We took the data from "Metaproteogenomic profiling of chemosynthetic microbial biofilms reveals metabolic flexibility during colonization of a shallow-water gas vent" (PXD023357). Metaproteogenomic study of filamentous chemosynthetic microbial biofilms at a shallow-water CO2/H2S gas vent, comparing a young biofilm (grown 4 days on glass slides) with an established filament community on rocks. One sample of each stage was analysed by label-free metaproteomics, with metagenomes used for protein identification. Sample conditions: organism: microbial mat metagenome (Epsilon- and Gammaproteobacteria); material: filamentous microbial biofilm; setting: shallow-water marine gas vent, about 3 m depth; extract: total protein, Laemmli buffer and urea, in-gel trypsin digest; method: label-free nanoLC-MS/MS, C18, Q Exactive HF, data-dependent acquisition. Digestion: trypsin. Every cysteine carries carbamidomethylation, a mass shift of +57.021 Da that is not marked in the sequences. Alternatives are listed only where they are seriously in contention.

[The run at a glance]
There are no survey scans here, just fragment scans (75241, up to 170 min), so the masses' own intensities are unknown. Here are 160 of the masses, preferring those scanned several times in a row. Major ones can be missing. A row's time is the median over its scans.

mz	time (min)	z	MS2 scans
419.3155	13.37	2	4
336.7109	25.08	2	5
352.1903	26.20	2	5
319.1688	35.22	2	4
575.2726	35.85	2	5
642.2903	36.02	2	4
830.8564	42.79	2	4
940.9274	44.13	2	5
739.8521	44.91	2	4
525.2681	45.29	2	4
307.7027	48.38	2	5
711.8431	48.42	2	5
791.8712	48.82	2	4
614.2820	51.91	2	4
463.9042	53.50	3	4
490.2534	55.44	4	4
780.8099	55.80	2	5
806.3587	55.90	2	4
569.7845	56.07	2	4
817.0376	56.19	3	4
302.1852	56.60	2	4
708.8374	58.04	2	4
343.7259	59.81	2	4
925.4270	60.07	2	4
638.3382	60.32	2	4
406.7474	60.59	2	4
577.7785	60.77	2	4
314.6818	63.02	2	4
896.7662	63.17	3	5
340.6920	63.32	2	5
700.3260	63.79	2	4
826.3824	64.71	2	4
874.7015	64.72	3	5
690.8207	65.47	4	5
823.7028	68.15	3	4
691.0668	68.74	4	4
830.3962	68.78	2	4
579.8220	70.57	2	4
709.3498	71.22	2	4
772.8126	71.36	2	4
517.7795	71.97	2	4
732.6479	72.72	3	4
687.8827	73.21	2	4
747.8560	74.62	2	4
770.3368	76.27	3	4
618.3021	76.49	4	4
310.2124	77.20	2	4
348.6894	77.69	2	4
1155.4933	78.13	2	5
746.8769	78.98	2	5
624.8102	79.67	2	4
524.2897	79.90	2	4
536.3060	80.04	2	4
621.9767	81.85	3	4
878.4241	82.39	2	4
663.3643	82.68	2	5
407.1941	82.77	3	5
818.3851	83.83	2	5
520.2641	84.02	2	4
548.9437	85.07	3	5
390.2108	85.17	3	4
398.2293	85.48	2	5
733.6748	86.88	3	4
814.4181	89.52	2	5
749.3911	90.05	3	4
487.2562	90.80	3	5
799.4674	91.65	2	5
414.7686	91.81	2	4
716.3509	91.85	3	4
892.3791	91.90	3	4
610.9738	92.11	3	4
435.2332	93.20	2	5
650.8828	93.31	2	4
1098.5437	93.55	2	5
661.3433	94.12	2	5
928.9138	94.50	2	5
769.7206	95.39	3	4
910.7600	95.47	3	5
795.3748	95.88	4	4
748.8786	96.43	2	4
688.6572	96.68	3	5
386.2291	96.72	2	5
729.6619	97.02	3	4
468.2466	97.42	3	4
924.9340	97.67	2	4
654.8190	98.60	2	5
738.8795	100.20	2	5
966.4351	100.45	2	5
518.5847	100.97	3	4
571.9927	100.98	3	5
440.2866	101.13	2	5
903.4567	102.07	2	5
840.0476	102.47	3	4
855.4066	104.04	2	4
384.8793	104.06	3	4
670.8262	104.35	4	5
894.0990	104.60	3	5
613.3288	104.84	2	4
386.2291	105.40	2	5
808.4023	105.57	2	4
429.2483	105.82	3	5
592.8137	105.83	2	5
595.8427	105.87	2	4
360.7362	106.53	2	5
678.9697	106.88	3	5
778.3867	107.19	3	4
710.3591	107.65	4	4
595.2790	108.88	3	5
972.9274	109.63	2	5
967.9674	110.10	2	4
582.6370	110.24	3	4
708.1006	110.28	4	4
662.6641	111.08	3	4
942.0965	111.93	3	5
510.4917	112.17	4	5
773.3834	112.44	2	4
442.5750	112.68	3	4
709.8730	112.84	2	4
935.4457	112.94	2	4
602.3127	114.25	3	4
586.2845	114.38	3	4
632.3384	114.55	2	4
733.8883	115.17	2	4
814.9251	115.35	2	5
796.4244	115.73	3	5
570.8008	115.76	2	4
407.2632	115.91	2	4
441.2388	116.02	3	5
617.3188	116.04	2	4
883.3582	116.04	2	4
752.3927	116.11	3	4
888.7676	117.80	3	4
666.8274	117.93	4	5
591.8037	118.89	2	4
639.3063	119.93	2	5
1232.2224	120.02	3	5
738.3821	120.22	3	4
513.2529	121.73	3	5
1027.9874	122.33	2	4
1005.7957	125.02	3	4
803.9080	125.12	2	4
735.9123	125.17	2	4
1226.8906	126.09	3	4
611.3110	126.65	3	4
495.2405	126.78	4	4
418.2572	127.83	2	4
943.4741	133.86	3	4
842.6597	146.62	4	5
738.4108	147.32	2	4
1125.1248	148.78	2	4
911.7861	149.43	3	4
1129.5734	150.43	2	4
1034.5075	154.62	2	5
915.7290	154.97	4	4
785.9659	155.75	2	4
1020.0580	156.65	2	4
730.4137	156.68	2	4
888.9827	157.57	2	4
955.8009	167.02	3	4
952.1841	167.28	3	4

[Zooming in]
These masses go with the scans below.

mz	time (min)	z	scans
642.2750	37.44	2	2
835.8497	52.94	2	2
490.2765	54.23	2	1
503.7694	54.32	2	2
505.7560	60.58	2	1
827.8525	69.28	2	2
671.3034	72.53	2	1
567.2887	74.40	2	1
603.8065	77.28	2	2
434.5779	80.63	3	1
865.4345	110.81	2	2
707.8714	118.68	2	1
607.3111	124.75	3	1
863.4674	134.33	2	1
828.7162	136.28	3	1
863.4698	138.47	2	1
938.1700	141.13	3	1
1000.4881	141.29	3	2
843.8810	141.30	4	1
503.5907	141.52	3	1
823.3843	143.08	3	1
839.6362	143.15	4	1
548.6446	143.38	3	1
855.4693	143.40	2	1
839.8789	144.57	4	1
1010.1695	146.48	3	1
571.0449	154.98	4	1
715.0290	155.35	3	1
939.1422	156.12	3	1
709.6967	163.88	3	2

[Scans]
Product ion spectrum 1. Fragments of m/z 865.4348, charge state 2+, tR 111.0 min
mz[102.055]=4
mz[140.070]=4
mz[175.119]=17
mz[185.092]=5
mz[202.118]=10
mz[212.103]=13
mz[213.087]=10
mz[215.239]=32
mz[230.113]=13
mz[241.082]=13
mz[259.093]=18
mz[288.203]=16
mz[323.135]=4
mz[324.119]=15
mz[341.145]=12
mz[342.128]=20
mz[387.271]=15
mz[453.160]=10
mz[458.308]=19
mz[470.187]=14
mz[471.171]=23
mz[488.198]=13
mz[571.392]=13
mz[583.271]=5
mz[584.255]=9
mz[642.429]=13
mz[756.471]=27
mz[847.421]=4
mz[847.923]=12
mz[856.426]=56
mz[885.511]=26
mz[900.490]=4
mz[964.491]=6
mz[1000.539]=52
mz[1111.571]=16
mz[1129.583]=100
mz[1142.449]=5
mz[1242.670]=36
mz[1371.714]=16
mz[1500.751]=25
Peptide: QTEEIEDENALAVIR [secure]
Peak assignments:
1129.583: y10
856.426: prec-H2O^2+
1000.539: y9
1242.670: y11
756.471: y7
885.511: y8
1500.751: y13
471.171: b4-NH3
342.128: b3-NH3
458.308: y4
259.093: int. EE
175.119: y1
1371.714: y12
1111.571: y10-H2O
288.203: y2
387.271: y3
470.187: b4-H2O
488.198: b4
230.113: b2
571.392: y5
241.082: int. EE-H2O
642.429: y6
212.103: b2-H2O
341.145: b3-H2O
202.118: a2
213.087: b2-NH3
584.255: b5-NH3
583.271: b5-H2O
1142.449: b10-NH3
102.055: imm. E

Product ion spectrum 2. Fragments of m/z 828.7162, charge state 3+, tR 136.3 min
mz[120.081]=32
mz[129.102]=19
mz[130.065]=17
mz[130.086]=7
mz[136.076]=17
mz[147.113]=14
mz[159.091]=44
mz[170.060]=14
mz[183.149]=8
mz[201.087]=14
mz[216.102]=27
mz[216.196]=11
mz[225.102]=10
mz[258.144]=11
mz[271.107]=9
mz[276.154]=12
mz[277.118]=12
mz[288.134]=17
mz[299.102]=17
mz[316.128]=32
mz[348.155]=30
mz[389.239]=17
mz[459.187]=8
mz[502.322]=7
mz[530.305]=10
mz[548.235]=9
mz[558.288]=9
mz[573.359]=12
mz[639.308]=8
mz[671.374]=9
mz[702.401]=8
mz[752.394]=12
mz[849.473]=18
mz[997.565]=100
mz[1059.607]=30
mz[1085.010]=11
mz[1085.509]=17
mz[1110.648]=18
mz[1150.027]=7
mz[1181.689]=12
Peptide: unassigned

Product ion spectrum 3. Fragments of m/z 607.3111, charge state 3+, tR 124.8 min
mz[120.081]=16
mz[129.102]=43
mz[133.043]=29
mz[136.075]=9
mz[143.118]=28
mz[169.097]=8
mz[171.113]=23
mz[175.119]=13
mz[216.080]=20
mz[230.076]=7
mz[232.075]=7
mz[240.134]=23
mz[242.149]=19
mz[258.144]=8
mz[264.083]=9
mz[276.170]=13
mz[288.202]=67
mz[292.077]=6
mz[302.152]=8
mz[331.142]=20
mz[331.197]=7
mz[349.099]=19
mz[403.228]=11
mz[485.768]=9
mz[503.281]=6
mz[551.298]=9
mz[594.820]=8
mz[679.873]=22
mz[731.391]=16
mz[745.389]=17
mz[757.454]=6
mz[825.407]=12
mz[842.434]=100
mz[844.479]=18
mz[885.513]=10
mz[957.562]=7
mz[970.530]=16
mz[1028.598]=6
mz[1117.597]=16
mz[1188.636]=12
Peptide: VACMGLAFKPNIDDLR [secure]
Peak assignments:
842.434: y7
288.202: y2
133.043: imm. C(cam)
143.118: a2
171.113: b2
679.873: y12^2+
331.142: b3
242.149: int. GLA
349.099: int. CMG
1117.597: y9
120.081: imm. F
970.530: y8
175.119: y1
276.170: int. FK
825.407: y14^2+
1188.636: y10
403.228: y3
264.083: int. CM-CO
485.768: y8^2+
594.820: y10^2+
302.152: int. MGL
232.075: int. AC
292.077: int. CM

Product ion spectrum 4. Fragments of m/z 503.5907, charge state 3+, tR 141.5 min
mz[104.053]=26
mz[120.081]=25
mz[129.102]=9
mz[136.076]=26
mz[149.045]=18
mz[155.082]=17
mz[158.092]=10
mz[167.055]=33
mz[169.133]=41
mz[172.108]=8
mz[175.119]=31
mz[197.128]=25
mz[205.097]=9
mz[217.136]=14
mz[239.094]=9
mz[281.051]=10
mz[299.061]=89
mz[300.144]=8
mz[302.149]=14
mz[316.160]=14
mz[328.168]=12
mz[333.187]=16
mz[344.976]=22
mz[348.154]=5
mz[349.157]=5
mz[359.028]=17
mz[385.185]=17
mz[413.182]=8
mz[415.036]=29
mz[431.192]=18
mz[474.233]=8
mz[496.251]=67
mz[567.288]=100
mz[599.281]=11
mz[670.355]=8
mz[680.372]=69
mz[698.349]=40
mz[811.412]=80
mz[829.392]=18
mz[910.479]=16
Peptide: PGFEAPVMLAYSAR [secure]
Peak assignments:
567.288: y5
811.412: y7
680.372: y6
496.251: y4
169.133: int. PV-CO
698.349: b7
175.119: y1
104.053: imm. M
136.076: imm. Y
120.081: imm. F
197.128: int. PV
829.392: b8
431.192: b4
155.082: b2
333.187: y3
910.479: y8
316.160: y3-NH3
302.149: b3
328.168: int. PVM
599.281: b6
158.092: y1-NH3
205.097: int. GF
670.355: a7
413.182: b4-H2O
348.154: int. FEA

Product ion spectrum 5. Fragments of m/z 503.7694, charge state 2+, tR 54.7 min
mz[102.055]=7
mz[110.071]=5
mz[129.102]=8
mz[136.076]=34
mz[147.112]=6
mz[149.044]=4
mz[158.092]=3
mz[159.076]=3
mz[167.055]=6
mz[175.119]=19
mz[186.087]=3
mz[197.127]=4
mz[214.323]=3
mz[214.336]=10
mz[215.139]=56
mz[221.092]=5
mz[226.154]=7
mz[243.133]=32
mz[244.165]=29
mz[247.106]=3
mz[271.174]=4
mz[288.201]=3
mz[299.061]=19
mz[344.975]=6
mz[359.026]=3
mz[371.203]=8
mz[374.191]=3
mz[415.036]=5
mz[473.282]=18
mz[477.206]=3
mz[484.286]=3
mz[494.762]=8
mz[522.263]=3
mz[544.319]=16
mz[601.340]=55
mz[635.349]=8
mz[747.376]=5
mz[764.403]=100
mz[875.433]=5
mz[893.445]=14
Peptide: LEYGAGQIR [secure]
Peak assignments:
764.403: y7
215.139: a2
601.340: y6
136.076: imm. Y
243.133: b2
175.119: y1
473.282: y4
544.319: y5
893.445: y8
494.762: prec-H2O^2+
102.055: imm. E
747.376: y7-NH3
875.433: y8-H2O
221.092: int. YG
271.174: y2-NH3
288.201: y2
374.191: y7-NH3^2+
158.092: y1-NH3
186.087: int. GQ

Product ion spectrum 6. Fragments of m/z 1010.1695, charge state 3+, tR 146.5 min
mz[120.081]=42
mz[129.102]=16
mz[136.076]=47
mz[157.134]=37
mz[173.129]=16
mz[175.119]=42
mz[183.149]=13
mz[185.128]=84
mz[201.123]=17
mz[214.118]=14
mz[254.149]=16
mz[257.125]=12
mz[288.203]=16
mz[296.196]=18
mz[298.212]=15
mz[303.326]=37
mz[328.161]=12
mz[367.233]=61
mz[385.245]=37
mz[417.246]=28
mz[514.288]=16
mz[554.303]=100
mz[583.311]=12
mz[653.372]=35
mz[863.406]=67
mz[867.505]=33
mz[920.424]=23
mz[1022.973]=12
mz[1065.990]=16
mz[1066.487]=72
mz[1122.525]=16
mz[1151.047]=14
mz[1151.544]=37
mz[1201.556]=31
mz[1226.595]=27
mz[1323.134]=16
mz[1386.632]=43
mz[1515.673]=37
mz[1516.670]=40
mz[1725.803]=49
Peptide: none found

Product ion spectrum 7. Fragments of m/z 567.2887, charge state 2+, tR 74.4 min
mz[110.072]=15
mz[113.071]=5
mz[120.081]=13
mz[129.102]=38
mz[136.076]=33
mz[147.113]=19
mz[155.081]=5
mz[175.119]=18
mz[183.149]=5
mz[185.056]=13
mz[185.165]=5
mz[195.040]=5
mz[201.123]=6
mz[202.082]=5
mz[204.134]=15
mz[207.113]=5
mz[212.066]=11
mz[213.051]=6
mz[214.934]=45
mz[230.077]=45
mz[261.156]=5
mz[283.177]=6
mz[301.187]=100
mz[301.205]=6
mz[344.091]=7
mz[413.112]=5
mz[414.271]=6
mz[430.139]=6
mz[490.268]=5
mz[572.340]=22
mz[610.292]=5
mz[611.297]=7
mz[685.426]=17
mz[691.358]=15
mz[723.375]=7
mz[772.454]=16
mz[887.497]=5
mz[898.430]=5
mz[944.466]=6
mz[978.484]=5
Peptide: DNMSIGTLPGK selected as M+1 [secure]
Peak assignments:
301.187: y3
230.077: b2
129.102: y1-H2O
572.340: y6
147.113: y1
685.426: y7
772.454: y8
204.134: y2
212.066: b2-H2O
344.091: b3-NH3
213.051: b2-NH3
201.123: int. SI
430.139: b4-H2O
414.271: y4
283.177: y3-H2O
202.082: a2
155.081: int. PG

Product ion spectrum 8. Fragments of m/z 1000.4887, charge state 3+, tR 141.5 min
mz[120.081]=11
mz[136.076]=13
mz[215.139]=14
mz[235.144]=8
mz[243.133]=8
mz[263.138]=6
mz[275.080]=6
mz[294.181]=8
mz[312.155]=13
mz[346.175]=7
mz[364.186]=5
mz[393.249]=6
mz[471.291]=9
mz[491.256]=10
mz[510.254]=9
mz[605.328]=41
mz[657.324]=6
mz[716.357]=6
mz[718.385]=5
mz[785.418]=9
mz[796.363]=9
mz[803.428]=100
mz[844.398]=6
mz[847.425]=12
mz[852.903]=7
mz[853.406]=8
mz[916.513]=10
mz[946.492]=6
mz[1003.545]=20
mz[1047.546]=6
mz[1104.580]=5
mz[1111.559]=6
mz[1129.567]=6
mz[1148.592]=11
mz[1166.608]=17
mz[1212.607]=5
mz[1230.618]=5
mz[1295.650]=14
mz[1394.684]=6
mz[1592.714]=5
Peptide: ELGPTFIHAYTSCNIEYSIPTPDVFK [probable]
Peak assignments:
803.428: y7
605.328: y5
1003.545: y9
1166.608: y10
215.139: a2
1295.650: y11
312.155: int. PDV
136.076: imm. Y
1148.592: y10-H2O
120.081: imm. F
916.513: y8
785.418: y7-H2O
796.363: b14^2+
510.254: int. PTPDV
853.406: b15^2+ isotope
243.133: b2
294.181: y2
346.175: int. PTF
852.903: b15^2+
1129.567: b10
275.080: int. CN
1111.559: b10-H2O
844.398: b15-NH3^2+
657.324: int. PTPDVF
393.249: y3
1212.607: b11-H2O
364.186: int. YSI
1230.618: b11

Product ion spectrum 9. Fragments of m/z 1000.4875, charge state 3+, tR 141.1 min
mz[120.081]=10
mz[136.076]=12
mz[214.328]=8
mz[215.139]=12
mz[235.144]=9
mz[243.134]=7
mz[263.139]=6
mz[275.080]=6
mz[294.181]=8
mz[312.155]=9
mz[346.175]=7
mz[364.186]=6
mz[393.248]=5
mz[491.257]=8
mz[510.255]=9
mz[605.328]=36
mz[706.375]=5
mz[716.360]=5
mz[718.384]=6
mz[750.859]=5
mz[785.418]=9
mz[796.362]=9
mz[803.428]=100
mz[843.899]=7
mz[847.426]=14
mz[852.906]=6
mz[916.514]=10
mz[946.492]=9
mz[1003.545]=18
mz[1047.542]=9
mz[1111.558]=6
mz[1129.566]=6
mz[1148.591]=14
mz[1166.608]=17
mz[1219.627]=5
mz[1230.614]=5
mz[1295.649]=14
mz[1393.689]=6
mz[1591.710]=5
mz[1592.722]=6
The same precursor as scan 8 and at about the same time. The peaks in common include that scan's y2, y3, y5, y7, y8, y9, y10 and y11.
Peptide: ELGPTFIHAYTSCNIEYSIPTPDVFK [secure]
Peak assignments:
803.428: y7
605.328: y5
1003.545: y9
1166.608: y10
1295.649: y11
1148.591: y10-H2O
136.076: imm. Y
215.139: a2
916.514: y8
120.081: imm. F
510.255: int. PTPDV
785.418: y7-H2O
796.362: b14^2+
312.155: int. PDV
294.181: y2
843.899: b15-H2O^2+
243.134: b2
346.175: int. PTF
364.186: int. YSI
1111.558: b10-H2O
852.906: b15^2+
1129.566: b10
1592.722: b14 isotope
275.080: int. CN
393.248: y3
1230.614: b11
1591.710: b14
706.375: y6

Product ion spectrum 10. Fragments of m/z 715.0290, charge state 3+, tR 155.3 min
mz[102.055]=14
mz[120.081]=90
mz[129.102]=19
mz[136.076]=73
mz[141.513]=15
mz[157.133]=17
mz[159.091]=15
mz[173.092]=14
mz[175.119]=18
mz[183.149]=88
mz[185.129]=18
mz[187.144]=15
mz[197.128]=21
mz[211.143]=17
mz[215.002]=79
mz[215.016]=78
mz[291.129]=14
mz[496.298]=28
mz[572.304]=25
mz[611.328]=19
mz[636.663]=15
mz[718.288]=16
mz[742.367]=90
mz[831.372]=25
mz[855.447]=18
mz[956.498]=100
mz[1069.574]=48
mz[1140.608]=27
Peptide: ATPICEAM(+15.99)LAITLMDHALR [secure]
Peak assignments:
956.498: y8
742.367: y6
1069.574: y9
496.298: y4
1140.608: y10
611.328: y5
855.447: y7
175.119: y1
718.288: int. PICEAM(+15.99)
102.055: imm. E
173.092: b2

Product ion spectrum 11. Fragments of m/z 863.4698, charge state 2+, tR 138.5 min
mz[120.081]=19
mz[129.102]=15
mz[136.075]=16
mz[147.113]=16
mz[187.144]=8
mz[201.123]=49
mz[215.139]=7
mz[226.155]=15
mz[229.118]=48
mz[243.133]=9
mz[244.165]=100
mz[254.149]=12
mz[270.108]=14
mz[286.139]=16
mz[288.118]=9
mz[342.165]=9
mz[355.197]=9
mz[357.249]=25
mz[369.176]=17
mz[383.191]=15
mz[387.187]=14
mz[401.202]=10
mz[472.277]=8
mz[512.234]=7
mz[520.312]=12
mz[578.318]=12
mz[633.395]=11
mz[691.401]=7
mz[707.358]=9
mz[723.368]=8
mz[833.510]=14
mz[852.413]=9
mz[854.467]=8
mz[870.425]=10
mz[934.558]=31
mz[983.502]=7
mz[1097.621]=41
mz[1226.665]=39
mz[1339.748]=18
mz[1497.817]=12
Peptide: VEGTLEYTSLLYLPK [secure]
Peak assignments:
244.165: y2
201.123: a2
229.118: b2
1097.621: y9
1226.665: y10
934.558: y8
357.249: y3
1339.748: y11
369.176: b4-H2O
136.075: imm. Y
147.113: y1
286.139: b3
226.155: y2-H2O
129.102: y1-H2O
387.187: b4
270.108: int. EGT-H2O
833.510: y7
520.312: y4
1497.817: y13
633.395: y5
401.202: int. EGTL
288.118: int. EGT
243.133: int. LE
854.467: prec-H2O^2+
187.144: int. TL-CO
215.139: int. TL

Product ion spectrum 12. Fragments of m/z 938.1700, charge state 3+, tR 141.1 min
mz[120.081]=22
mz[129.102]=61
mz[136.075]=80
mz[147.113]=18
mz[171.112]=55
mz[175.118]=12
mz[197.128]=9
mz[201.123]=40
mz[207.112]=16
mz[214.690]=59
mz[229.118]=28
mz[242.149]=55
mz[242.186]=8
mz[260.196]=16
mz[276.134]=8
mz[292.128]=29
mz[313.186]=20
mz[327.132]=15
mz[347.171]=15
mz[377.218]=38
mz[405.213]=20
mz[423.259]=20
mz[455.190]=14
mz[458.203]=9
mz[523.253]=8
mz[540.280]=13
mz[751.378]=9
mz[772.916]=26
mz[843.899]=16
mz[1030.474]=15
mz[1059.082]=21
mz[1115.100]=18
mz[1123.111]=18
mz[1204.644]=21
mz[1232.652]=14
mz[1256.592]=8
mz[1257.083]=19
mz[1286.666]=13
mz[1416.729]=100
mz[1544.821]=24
Peptide: LGAYYQFQALIKPSPDNIQELYLK [probable]
Peak assignments:
1416.729: y12
136.075: imm. Y
129.102: y1-H2O
171.112: b2
242.149: b3
377.218: a4
292.128: int. YQ
772.916: y13^2+
1544.821: y13
120.081: imm. F
1059.082: y18^2+
1204.644: y20^2+
423.259: y3
405.213: b4
313.186: int. QAL
147.113: y1
1123.111: y19^2+
260.196: y2
327.132: int. YY
347.171: int. FQA
455.190: int. YYQ
1232.652: y10
242.186: y2-H2O
276.134: int. QF

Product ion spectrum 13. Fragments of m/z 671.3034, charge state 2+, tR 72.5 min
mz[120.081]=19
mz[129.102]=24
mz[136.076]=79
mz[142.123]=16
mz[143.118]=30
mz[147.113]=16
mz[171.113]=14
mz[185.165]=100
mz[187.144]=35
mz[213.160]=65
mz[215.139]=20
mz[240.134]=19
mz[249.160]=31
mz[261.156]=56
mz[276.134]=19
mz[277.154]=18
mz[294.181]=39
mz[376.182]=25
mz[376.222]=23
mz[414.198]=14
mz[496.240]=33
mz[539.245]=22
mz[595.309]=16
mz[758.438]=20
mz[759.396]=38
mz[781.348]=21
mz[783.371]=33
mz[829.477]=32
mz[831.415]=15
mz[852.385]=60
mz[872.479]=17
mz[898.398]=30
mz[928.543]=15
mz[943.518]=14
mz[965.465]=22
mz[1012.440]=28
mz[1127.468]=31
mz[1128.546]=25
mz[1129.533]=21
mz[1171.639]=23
Peptide: LTDNN(+0.98)GMVSDFK [secure]
Peak assignments:
294.181: y2
187.144: a2
783.371: y7
496.240: y4
1127.468: y10
898.398: y8
1012.440: y9
129.102: y1-H2O
215.139: b2
120.081: imm. F
277.154: y2-NH3
147.113: y1
595.309: y5

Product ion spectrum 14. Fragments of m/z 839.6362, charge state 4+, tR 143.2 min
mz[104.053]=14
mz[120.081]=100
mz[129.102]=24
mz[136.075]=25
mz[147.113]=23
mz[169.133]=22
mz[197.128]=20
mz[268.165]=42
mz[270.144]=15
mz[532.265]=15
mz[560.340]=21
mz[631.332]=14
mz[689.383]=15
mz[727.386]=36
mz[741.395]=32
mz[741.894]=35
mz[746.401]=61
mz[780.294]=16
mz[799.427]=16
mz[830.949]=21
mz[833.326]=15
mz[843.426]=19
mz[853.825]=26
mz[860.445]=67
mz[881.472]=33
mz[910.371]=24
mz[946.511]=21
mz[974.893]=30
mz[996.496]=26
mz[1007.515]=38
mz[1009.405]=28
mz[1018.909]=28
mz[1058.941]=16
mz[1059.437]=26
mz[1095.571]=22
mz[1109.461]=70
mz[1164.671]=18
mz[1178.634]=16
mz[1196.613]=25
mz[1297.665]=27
Peptide: MGNEYTHPDDFDHFIESVTLFNGETQLAK [probable]
Peak assignments:
120.081: imm. F
1109.461: b19-H2O^2+
860.445: y8
746.401: y7
1007.515: y9
974.893: b16^2+
1009.405: b17-H2O^2+
1059.437: b18-NH3^2+
853.825: b14^2+
136.075: imm. Y
910.371: b15^2+
129.102: y1-H2O
147.113: y1
560.340: y5
843.426: y8-NH3
780.294: b13^2+
1058.941: b18-H2O^2+
689.383: y6
833.326: b7
104.053: imm. M

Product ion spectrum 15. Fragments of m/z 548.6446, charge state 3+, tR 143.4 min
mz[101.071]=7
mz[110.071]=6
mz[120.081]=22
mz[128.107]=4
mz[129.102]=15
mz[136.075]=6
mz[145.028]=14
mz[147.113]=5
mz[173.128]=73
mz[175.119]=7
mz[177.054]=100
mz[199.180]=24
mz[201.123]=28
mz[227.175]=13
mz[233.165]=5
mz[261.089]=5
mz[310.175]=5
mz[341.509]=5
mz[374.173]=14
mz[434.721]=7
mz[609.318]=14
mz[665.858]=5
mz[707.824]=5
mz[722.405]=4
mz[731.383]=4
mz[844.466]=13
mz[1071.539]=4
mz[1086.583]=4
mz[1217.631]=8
Peptide: TVIIMELIHNVAYK [secure]
Peak assignments:
173.128: a2
201.123: b2
199.180: int. II-CO
129.102: y1-H2O
609.318: y10^2+
374.173: int. IME
844.466: y7
227.175: int. II
1217.631: y10
110.071: imm. H
136.075: imm. Y
147.113: y1
310.175: y2
665.858: y11^2+
261.089: int. ME
731.383: y6
1086.583: y9
722.405: y12^2+

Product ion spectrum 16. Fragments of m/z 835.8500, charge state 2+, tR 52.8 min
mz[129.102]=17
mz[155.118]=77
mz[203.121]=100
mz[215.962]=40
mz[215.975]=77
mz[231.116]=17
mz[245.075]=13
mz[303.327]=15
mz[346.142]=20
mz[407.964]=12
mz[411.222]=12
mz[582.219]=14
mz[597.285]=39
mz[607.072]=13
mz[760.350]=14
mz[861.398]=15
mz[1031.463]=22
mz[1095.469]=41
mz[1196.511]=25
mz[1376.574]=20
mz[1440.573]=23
Peptide: VMDETSM(+15.99)TYGETYK [secure]
Peak assignments:
203.121: a2
1095.469: y9
597.285: y5
1196.511: y10
1440.573: y12
1031.463: y9-CH4SO
346.142: b3
1376.574: y12-CH4SO
231.116: b2
129.102: y1-H2O
861.398: y7
760.350: y6
245.075: int. DE
411.222: y3

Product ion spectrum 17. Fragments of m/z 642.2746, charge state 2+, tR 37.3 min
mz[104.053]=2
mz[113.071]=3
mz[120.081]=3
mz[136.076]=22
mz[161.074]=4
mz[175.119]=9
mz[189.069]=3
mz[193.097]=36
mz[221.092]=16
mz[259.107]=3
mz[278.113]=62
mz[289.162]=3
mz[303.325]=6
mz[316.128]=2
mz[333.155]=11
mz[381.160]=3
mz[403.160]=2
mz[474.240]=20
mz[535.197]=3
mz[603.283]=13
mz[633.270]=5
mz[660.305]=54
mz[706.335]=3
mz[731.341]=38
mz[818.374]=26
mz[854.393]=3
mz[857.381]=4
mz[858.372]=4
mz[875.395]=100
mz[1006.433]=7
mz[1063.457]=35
Peptide: GYGM(+15.99)GAAGEGQNR [secure]
Peak assignments:
278.113: b3
660.305: y6
731.341: y7
193.097: a2
1063.457: y11
136.076: imm. Y
474.240: y4
221.092: b2
603.283: y5
175.119: y1
1006.433: y10
633.270: prec-H2O^2+
535.197: b6-H2O
289.162: y2
104.053: imm. M

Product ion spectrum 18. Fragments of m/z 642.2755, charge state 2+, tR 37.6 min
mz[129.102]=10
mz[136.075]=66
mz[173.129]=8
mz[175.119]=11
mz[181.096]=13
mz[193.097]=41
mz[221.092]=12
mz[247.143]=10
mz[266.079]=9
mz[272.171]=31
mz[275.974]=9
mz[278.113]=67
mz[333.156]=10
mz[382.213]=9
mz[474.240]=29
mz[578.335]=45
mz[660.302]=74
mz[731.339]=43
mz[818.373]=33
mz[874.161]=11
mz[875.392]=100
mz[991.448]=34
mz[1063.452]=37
The same precursor as scan 17 and at about the same time. Recurring here: scan 17's b2, b3, y1, y4, y6, y7 and y11.
Peptide: GYGM(+15.99)GAAGEGQNR [secure]
Peak assignments:
660.302: y6
278.113: b3
136.075: imm. Y
731.339: y7
193.097: a2
1063.452: y11
474.240: y4
221.092: b2
175.119: y1

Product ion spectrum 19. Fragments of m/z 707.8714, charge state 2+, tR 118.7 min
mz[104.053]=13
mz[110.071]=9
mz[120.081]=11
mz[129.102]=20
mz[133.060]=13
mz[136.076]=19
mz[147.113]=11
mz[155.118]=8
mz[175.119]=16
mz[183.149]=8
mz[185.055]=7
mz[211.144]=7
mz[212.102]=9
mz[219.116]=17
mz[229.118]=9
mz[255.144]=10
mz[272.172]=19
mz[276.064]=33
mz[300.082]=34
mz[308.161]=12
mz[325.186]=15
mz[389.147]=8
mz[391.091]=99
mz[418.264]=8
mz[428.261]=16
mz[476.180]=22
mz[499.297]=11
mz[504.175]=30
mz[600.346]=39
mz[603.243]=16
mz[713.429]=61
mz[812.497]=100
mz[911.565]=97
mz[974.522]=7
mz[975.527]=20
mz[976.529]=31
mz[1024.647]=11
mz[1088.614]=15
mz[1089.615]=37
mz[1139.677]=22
Peptide: DCDIVVITAGVPR [secure]
Peak assignments:
812.497: y8
391.091: b3
911.565: y9
713.429: y7
600.346: y6
276.064: b2
504.175: b4
476.180: a4
1139.677: y11
272.172: y2
603.243: b5
428.261: y4
175.119: y1
325.186: int. AGVP
499.297: y5
1024.647: y10
255.144: y2-NH3
229.118: int. DI
389.147: int. CDI

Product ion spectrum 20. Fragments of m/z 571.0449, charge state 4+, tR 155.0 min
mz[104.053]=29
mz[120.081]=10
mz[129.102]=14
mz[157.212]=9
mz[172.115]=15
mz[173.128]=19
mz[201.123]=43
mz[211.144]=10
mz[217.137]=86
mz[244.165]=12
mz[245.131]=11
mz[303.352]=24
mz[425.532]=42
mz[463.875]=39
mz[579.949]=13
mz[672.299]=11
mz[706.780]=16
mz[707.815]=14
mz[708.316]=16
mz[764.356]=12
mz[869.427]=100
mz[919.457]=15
Peptide: MLSIVPLLAGGGLFETGAGGSAPK with a calcium ion in place of two protons (+37.947 Da) (unlocalised) [uncertain]
Peak assignments:
869.427: y19^2+
217.137: a2
201.123: int. LS
104.053: imm. M
173.128: int. LS-CO
708.316: y16^2+ isotope
707.815: y16^2+
129.102: y1-H2O
764.356: y17^2+
244.165: y2
672.299: y15^2+
245.131: b2
120.081: imm. F
211.144: int. PL

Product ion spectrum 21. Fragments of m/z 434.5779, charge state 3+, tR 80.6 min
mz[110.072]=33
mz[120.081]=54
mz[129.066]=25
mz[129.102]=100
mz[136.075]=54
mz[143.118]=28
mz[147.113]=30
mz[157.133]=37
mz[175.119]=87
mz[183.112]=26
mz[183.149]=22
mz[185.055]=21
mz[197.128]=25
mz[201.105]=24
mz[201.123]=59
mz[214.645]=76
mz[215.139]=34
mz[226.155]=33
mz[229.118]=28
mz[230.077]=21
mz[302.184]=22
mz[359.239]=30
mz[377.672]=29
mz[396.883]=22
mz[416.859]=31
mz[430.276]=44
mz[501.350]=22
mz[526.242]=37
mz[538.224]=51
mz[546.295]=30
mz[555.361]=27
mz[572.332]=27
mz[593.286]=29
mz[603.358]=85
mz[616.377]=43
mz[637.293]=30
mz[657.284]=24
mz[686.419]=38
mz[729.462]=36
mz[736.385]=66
Peptide: IPTGSKDPFALR [probable]
Peak assignments:
175.119: y1
603.358: y5
120.081: imm. F
359.239: y3
546.295: y10^2+
302.184: y5^2+
396.883: y11^3+
183.149: a2

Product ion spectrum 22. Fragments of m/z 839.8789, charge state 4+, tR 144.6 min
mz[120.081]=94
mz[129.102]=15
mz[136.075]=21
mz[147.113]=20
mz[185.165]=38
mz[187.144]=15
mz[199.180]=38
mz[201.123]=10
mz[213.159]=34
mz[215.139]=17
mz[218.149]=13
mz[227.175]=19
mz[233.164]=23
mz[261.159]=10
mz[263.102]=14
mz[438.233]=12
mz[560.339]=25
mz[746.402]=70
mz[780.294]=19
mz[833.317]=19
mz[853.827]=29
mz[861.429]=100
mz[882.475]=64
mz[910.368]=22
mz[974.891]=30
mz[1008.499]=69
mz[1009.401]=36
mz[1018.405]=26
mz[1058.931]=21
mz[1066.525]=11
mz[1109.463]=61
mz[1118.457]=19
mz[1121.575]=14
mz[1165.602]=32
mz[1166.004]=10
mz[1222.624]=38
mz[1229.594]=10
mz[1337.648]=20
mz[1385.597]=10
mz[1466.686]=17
Against scan 14, this peptide measures about 0.97 Da heavier. The peaks in common include that scan's b7, b13^2+, b14^2+, b15^2+, b16^2+, y1, y5 and y7. Shifted by that mass: scan 14's y8 to 861.429, y9 to 1008.499.
Peptide: MGNEYTHPDDFDHFIESVTLFN(+0.98)GETQLAK [secure]
Peak assignments:
861.429: y8
120.081: imm. F
746.402: y7
1008.499: y9
1109.463: b19-H2O^2+
1222.624: y11
1009.401: b17-H2O^2+
974.891: b16^2+
853.827: b14^2+
1018.405: b17^2+
560.339: y5
233.164: int. FI-CO
910.368: b15^2+
1058.931: b18-H2O^2+
136.075: imm. Y
147.113: y1
833.317: b7
780.294: b13^2+
1118.457: b19^2+
215.139: int. TL
187.144: int. TL-CO
129.102: y1-H2O
263.102: int. DF
1121.575: y10
218.149: y2
261.159: int. FI
1166.004: b20-H2O^2+
201.123: y2-NH3

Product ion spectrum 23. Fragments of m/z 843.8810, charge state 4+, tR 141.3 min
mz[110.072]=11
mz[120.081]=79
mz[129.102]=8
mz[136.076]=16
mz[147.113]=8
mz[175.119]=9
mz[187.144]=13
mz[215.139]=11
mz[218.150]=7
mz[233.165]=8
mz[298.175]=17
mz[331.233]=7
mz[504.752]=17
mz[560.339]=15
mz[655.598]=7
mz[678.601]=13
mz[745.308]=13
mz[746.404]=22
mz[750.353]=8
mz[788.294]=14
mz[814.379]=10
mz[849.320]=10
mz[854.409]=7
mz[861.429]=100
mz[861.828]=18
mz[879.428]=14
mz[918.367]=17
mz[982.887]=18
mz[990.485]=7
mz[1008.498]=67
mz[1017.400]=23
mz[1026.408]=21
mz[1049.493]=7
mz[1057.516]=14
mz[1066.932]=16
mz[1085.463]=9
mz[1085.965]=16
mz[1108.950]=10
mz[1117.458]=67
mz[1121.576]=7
Against scan 22, the neutral mass is about 16.01 Da heavier. Recurring here: that scan's y1, y2, y5, y7, y8, y9 and y10. Shifted by that mass, divided by the ion's charge: that scan's b7 to 849.320, b13^2+ to 788.294, b14^2+ to 861.828, b15^2+ to 918.367, b16^2+ to 982.887.
Peptide: M(+15.99)GNEYTHPDDFDHFIESVTLFN(+0.98)GETQLAK [probable] / MGNEYTH(+15.99)PDDFDHFIESVTLFN(+0.98)GETQLAK [outside chance]
Localization is not certain.
Peak assignments for the first candidate:
861.429: y8
120.081: imm. F
1117.458: b19-H2O^2+
1008.498: y9
1017.400: b17-H2O^2+
746.404: y7
1026.408: b17^2+
861.828: b14^2+
982.887: b16^2+
918.367: b15^2+
504.752: y9^2+
1066.932: b18-H2O^2+
136.076: imm. Y
560.339: y5
788.294: b13^2+
187.144: int. TL-CO
110.072: imm. H
215.139: int. TL
849.320: b7
147.113: y1
129.102: y1-H2O
218.150: y2
1121.576: y10
331.233: y3
990.485: y9-H2O
655.598: b16^3+

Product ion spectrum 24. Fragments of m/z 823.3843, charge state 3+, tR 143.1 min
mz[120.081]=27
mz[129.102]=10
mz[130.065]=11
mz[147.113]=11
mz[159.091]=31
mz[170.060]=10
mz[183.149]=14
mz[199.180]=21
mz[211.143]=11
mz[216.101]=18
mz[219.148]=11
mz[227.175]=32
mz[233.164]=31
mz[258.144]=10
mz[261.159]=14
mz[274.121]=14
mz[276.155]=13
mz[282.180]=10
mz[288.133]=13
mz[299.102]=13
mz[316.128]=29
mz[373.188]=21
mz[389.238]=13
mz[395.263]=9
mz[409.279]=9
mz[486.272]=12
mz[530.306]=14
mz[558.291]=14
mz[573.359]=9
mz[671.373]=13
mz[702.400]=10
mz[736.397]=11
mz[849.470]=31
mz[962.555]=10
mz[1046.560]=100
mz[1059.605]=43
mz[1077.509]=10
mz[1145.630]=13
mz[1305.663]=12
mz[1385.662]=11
Peptide: no confident match

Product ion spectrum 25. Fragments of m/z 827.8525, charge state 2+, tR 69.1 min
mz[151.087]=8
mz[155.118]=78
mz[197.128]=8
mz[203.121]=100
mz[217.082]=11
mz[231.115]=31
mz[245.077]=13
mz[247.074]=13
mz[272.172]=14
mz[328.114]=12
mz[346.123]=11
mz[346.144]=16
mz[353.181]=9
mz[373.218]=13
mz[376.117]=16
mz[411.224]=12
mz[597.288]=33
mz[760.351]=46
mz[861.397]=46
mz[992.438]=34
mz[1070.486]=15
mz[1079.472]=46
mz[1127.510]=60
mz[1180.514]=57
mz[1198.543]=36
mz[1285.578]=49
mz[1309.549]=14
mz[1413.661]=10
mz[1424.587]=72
Relative to scan 16, this peptide measures about 16.00 Da lighter. The peaks in common include that scan's b2, b3, y3, y5, y6 and y7. Shifted by that mass: scan 16's y9 to 1079.472, y10 to 1180.514, y12 to 1424.587.
Peptide: VMDETSMTYGETYK [secure]
Peak assignments:
203.121: a2
1424.587: y12
1180.514: y10
861.397: y7
1079.472: y9
760.351: y6
992.438: y8
597.288: y5
231.115: b2
346.144: b3
376.117: int. MDE
1309.549: y11
245.077: int. DE
247.074: int. MD
411.224: y3
328.114: int. DET-H2O
346.123: int. DET
217.082: int. DE-CO

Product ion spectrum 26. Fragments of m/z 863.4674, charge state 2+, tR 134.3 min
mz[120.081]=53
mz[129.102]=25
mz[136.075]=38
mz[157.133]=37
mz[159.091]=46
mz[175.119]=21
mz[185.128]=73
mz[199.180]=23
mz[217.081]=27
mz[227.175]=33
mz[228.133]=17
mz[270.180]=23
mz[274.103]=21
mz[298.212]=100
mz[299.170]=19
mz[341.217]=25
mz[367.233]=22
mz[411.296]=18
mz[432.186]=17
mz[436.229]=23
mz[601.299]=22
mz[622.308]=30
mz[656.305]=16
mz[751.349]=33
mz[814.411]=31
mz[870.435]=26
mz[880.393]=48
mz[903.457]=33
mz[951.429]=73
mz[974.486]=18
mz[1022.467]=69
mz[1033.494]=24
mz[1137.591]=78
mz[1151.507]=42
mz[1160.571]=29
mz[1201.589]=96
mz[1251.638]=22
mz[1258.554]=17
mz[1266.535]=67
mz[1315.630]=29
Peptide: AIILNPAYTLM(+15.99)FQSK [secure]
Peak assignments:
298.212: b3
1201.589: y10
1137.591: y10-CH4SO
185.128: b2
120.081: imm. F
136.075: imm. Y
157.133: a2
1315.630: y11
870.435: y7
341.217: int. ILN
129.102: y1-H2O
1033.494: y8
1251.638: y11-CH4SO
601.299: y10^2+
411.296: b4
656.305: y5

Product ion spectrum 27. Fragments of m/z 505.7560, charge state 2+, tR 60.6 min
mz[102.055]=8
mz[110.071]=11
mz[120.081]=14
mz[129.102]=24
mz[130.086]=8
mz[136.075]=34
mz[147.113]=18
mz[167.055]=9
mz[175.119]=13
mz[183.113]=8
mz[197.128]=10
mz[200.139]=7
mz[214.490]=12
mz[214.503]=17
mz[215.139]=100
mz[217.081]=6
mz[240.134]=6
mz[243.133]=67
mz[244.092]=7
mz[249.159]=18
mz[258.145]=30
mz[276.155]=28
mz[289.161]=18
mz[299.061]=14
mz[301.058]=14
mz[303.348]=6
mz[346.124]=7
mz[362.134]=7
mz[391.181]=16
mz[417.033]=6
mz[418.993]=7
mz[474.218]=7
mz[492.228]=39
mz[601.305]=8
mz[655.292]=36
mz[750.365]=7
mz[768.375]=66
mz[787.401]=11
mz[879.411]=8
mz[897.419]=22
Peptide: LELYTDEK [secure]
Peak assignments:
215.139: a2
243.133: b2
768.375: y6
492.228: y4
655.292: y5
136.075: imm. Y
258.145: y2-H2O
276.155: y2
129.102: y1-H2O
897.419: y7
147.113: y1
391.181: y3
102.055: imm. E
879.411: y7-H2O
130.086: y1-NH3
750.365: y6-H2O
346.124: int. TDE
474.218: y4-H2O
217.081: int. TD

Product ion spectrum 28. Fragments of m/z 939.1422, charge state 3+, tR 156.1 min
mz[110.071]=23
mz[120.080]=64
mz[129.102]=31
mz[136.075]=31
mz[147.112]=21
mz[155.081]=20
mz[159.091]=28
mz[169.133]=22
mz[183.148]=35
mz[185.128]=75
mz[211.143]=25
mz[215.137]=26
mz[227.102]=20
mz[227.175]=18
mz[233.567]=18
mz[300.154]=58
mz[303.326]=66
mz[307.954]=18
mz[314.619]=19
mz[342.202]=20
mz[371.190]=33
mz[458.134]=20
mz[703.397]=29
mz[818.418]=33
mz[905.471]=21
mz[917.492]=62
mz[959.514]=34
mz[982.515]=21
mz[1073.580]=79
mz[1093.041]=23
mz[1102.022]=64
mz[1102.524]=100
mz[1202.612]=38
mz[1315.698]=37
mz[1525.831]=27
Peptide: IAIDAM(+15.99)GGDFGPEPIIEGVVDALDEKK [probable]
Peak assignments:
1073.580: y10
185.128: b2
120.080: imm. F
917.492: y8
300.154: int. AID
1202.612: y11
1315.698: y12
818.418: y7
371.190: int. AIDA
129.102: y1-H2O
703.397: y6
1525.831: y14
1093.041: y21^2+
147.112: y1

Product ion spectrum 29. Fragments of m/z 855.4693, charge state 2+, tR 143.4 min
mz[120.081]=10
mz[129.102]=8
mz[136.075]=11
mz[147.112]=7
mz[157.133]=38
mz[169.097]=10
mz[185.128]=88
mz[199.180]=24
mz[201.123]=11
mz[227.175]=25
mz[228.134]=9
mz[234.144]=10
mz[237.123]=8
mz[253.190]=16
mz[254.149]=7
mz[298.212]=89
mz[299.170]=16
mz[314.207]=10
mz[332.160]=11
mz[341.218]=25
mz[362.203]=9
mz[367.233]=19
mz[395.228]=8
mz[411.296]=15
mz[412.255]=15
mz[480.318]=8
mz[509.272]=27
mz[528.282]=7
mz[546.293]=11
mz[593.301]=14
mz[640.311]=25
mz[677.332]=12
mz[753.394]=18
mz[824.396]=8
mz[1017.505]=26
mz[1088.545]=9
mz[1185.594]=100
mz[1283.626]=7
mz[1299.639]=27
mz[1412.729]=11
Relative to scan 26, this peptide measures about 16.00 Da lighter. The peaks in common include that scan's b2, b3 and b4. Moved by the same mass, divided by the ion's charge: scan 26's y5 to 640.311, y8 to 1017.505, y10 to 1185.594, y10^2+ to 593.301, y11 to 1299.639.
Peptide: AIILNPAYTLMFQSK [secure]
Peak assignments:
1185.594: y10
298.212: b3
185.128: b2
157.133: a2
509.272: y4
1299.639: y11
1017.505: y8
640.311: y5
227.175: int. II
341.218: int. ILN
199.180: int. II-CO
753.394: y6
411.296: b4
593.301: y10^2+
677.332: int. PAYTLM
332.160: int. PAY
136.075: imm. Y
546.293: int. PAYTL
1412.729: y12
120.081: imm. F
234.144: y2
169.097: int. PA
228.134: int. LN
1088.545: y9
362.203: y3
129.102: y1-H2O
147.112: y1

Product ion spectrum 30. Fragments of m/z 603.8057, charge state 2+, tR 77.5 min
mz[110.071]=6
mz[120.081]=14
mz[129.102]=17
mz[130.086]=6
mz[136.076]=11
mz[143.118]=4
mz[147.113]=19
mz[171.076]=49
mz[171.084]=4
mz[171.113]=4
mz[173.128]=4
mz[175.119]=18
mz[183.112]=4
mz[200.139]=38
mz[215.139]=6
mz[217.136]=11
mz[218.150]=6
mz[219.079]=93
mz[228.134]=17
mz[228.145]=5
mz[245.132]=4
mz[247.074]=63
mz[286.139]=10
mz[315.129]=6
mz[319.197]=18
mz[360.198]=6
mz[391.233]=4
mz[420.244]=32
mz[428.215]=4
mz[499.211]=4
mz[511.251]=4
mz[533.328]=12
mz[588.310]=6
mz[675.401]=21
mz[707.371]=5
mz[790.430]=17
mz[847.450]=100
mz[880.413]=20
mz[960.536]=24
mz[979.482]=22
Peptide: DMIGDAAITTAK [secure]
Peak assignments:
847.450: y9
219.079: a2
247.074: b2
200.139: y2-H2O
420.244: y4
960.536: y10
675.401: y7
147.113: y1
319.197: y3
790.430: y8
129.102: y1-H2O
533.328: y5
217.136: int. MI-CO
286.139: int. IGD
215.139: int. IT
218.150: y2
130.086: y1-NH3
315.129: int. GDAA
171.113: int. IG
143.118: int. IG-CO
245.132: int. MI

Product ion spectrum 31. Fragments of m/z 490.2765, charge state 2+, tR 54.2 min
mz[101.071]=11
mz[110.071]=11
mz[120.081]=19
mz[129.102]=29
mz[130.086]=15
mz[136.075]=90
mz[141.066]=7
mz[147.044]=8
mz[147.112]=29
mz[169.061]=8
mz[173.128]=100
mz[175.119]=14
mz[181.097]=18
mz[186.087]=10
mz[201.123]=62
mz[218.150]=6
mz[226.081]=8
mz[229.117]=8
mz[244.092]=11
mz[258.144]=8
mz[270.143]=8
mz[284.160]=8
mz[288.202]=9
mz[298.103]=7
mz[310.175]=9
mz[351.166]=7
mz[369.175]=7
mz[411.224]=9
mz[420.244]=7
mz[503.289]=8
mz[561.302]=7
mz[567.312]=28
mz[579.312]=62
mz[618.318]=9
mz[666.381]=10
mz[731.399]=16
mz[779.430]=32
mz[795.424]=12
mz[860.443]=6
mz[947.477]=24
Peptide: TVTVPATYK [probable]
Peak assignments:
173.128: a2
136.075: imm. Y
579.312: y5
201.123: b2
779.430: y7
147.112: y1
129.102: y1-H2O
130.086: y1-NH3
310.175: y2
411.224: y3
270.143: int. PAT
284.160: b3-H2O
561.302: y5-H2O

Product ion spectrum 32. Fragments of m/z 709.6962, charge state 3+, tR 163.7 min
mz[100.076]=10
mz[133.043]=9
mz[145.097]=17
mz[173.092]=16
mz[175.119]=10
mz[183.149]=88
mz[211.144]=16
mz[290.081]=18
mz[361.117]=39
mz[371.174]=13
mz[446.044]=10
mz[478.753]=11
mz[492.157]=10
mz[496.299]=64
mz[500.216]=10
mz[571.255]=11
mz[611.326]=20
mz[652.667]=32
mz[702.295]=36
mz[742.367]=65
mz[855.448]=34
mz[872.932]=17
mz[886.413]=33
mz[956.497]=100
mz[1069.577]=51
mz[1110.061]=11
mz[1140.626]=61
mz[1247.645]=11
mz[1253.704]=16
Against scan 10, the neutral mass is about 16.00 Da lighter. The peaks in common include that scan's y1, y4, y5, y6, y7, y8, y9 and y10.
Peptide: ATPICEAMLAITLMDHALR [secure]
Peak assignments:
956.497: y8
183.149: int. PI-CO
742.367: y6
496.299: y4
1140.626: y10
1069.577: y9
361.117: int. CEA
702.295: int. PICEAM
855.448: y7
611.326: y5
290.081: int. CE
145.097: a2
872.932: y15^2+
211.144: int. PI
1253.704: y11
173.092: b2
371.174: int. PIC
571.255: int. PICEA
478.753: y8^2+
175.119: y1
492.157: int. CEAM
500.216: int. PICE
133.043: imm. C(cam)

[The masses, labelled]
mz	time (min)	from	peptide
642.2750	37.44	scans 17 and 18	GYGM(+15.99)GAAGEGQNR
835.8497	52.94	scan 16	VMDETSM(+15.99)TYGETYK
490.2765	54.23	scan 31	TVTVPATYK
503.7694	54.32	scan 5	LEYGAGQIR
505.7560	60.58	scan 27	LELYTDEK
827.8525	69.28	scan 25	VMDETSMTYGETYK
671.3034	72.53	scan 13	LTDNN(+0.98)GMVSDFK
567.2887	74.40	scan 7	DNMSIGTLPGK selected as M+1
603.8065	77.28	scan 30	DMIGDAAITTAK
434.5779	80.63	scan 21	IPTGSKDPFALR
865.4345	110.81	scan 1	QTEEIEDENALAVIR
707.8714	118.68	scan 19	DCDIVVITAGVPR
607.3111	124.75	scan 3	VACMGLAFKPNIDDLR
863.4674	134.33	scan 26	AIILNPAYTLM(+15.99)FQSK
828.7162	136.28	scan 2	unknown
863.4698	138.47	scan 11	VEGTLEYTSLLYLPK
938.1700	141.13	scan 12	LGAYYQFQALIKPSPDNIQELYLK
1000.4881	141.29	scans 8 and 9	ELGPTFIHAYTSCNIEYSIPTPDVFK
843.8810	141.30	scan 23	M(+15.99)GNEYTHPDDFDHFIESVTLFN(+0.98)GETQLAK (site uncertain)
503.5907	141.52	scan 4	PGFEAPVMLAYSAR
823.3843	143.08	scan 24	unknown
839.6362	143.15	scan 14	MGNEYTHPDDFDHFIESVTLFNGETQLAK
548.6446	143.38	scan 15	TVIIMELIHNVAYK
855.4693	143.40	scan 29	AIILNPAYTLMFQSK
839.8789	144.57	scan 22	MGNEYTHPDDFDHFIESVTLFN(+0.98)GETQLAK
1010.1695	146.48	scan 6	unknown
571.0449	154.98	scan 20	MLSIVPLLAGGGLFETGAGGSAPK plus a calcium ion in place of two protons (+37.947 Da), site not determined (only a guess)
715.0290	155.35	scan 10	ATPICEAM(+15.99)LAITLMDHALR
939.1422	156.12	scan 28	IAIDAM(+15.99)GGDFGPEPIIEGVVDALDEKK
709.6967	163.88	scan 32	ATPICEAMLAITLMDHALR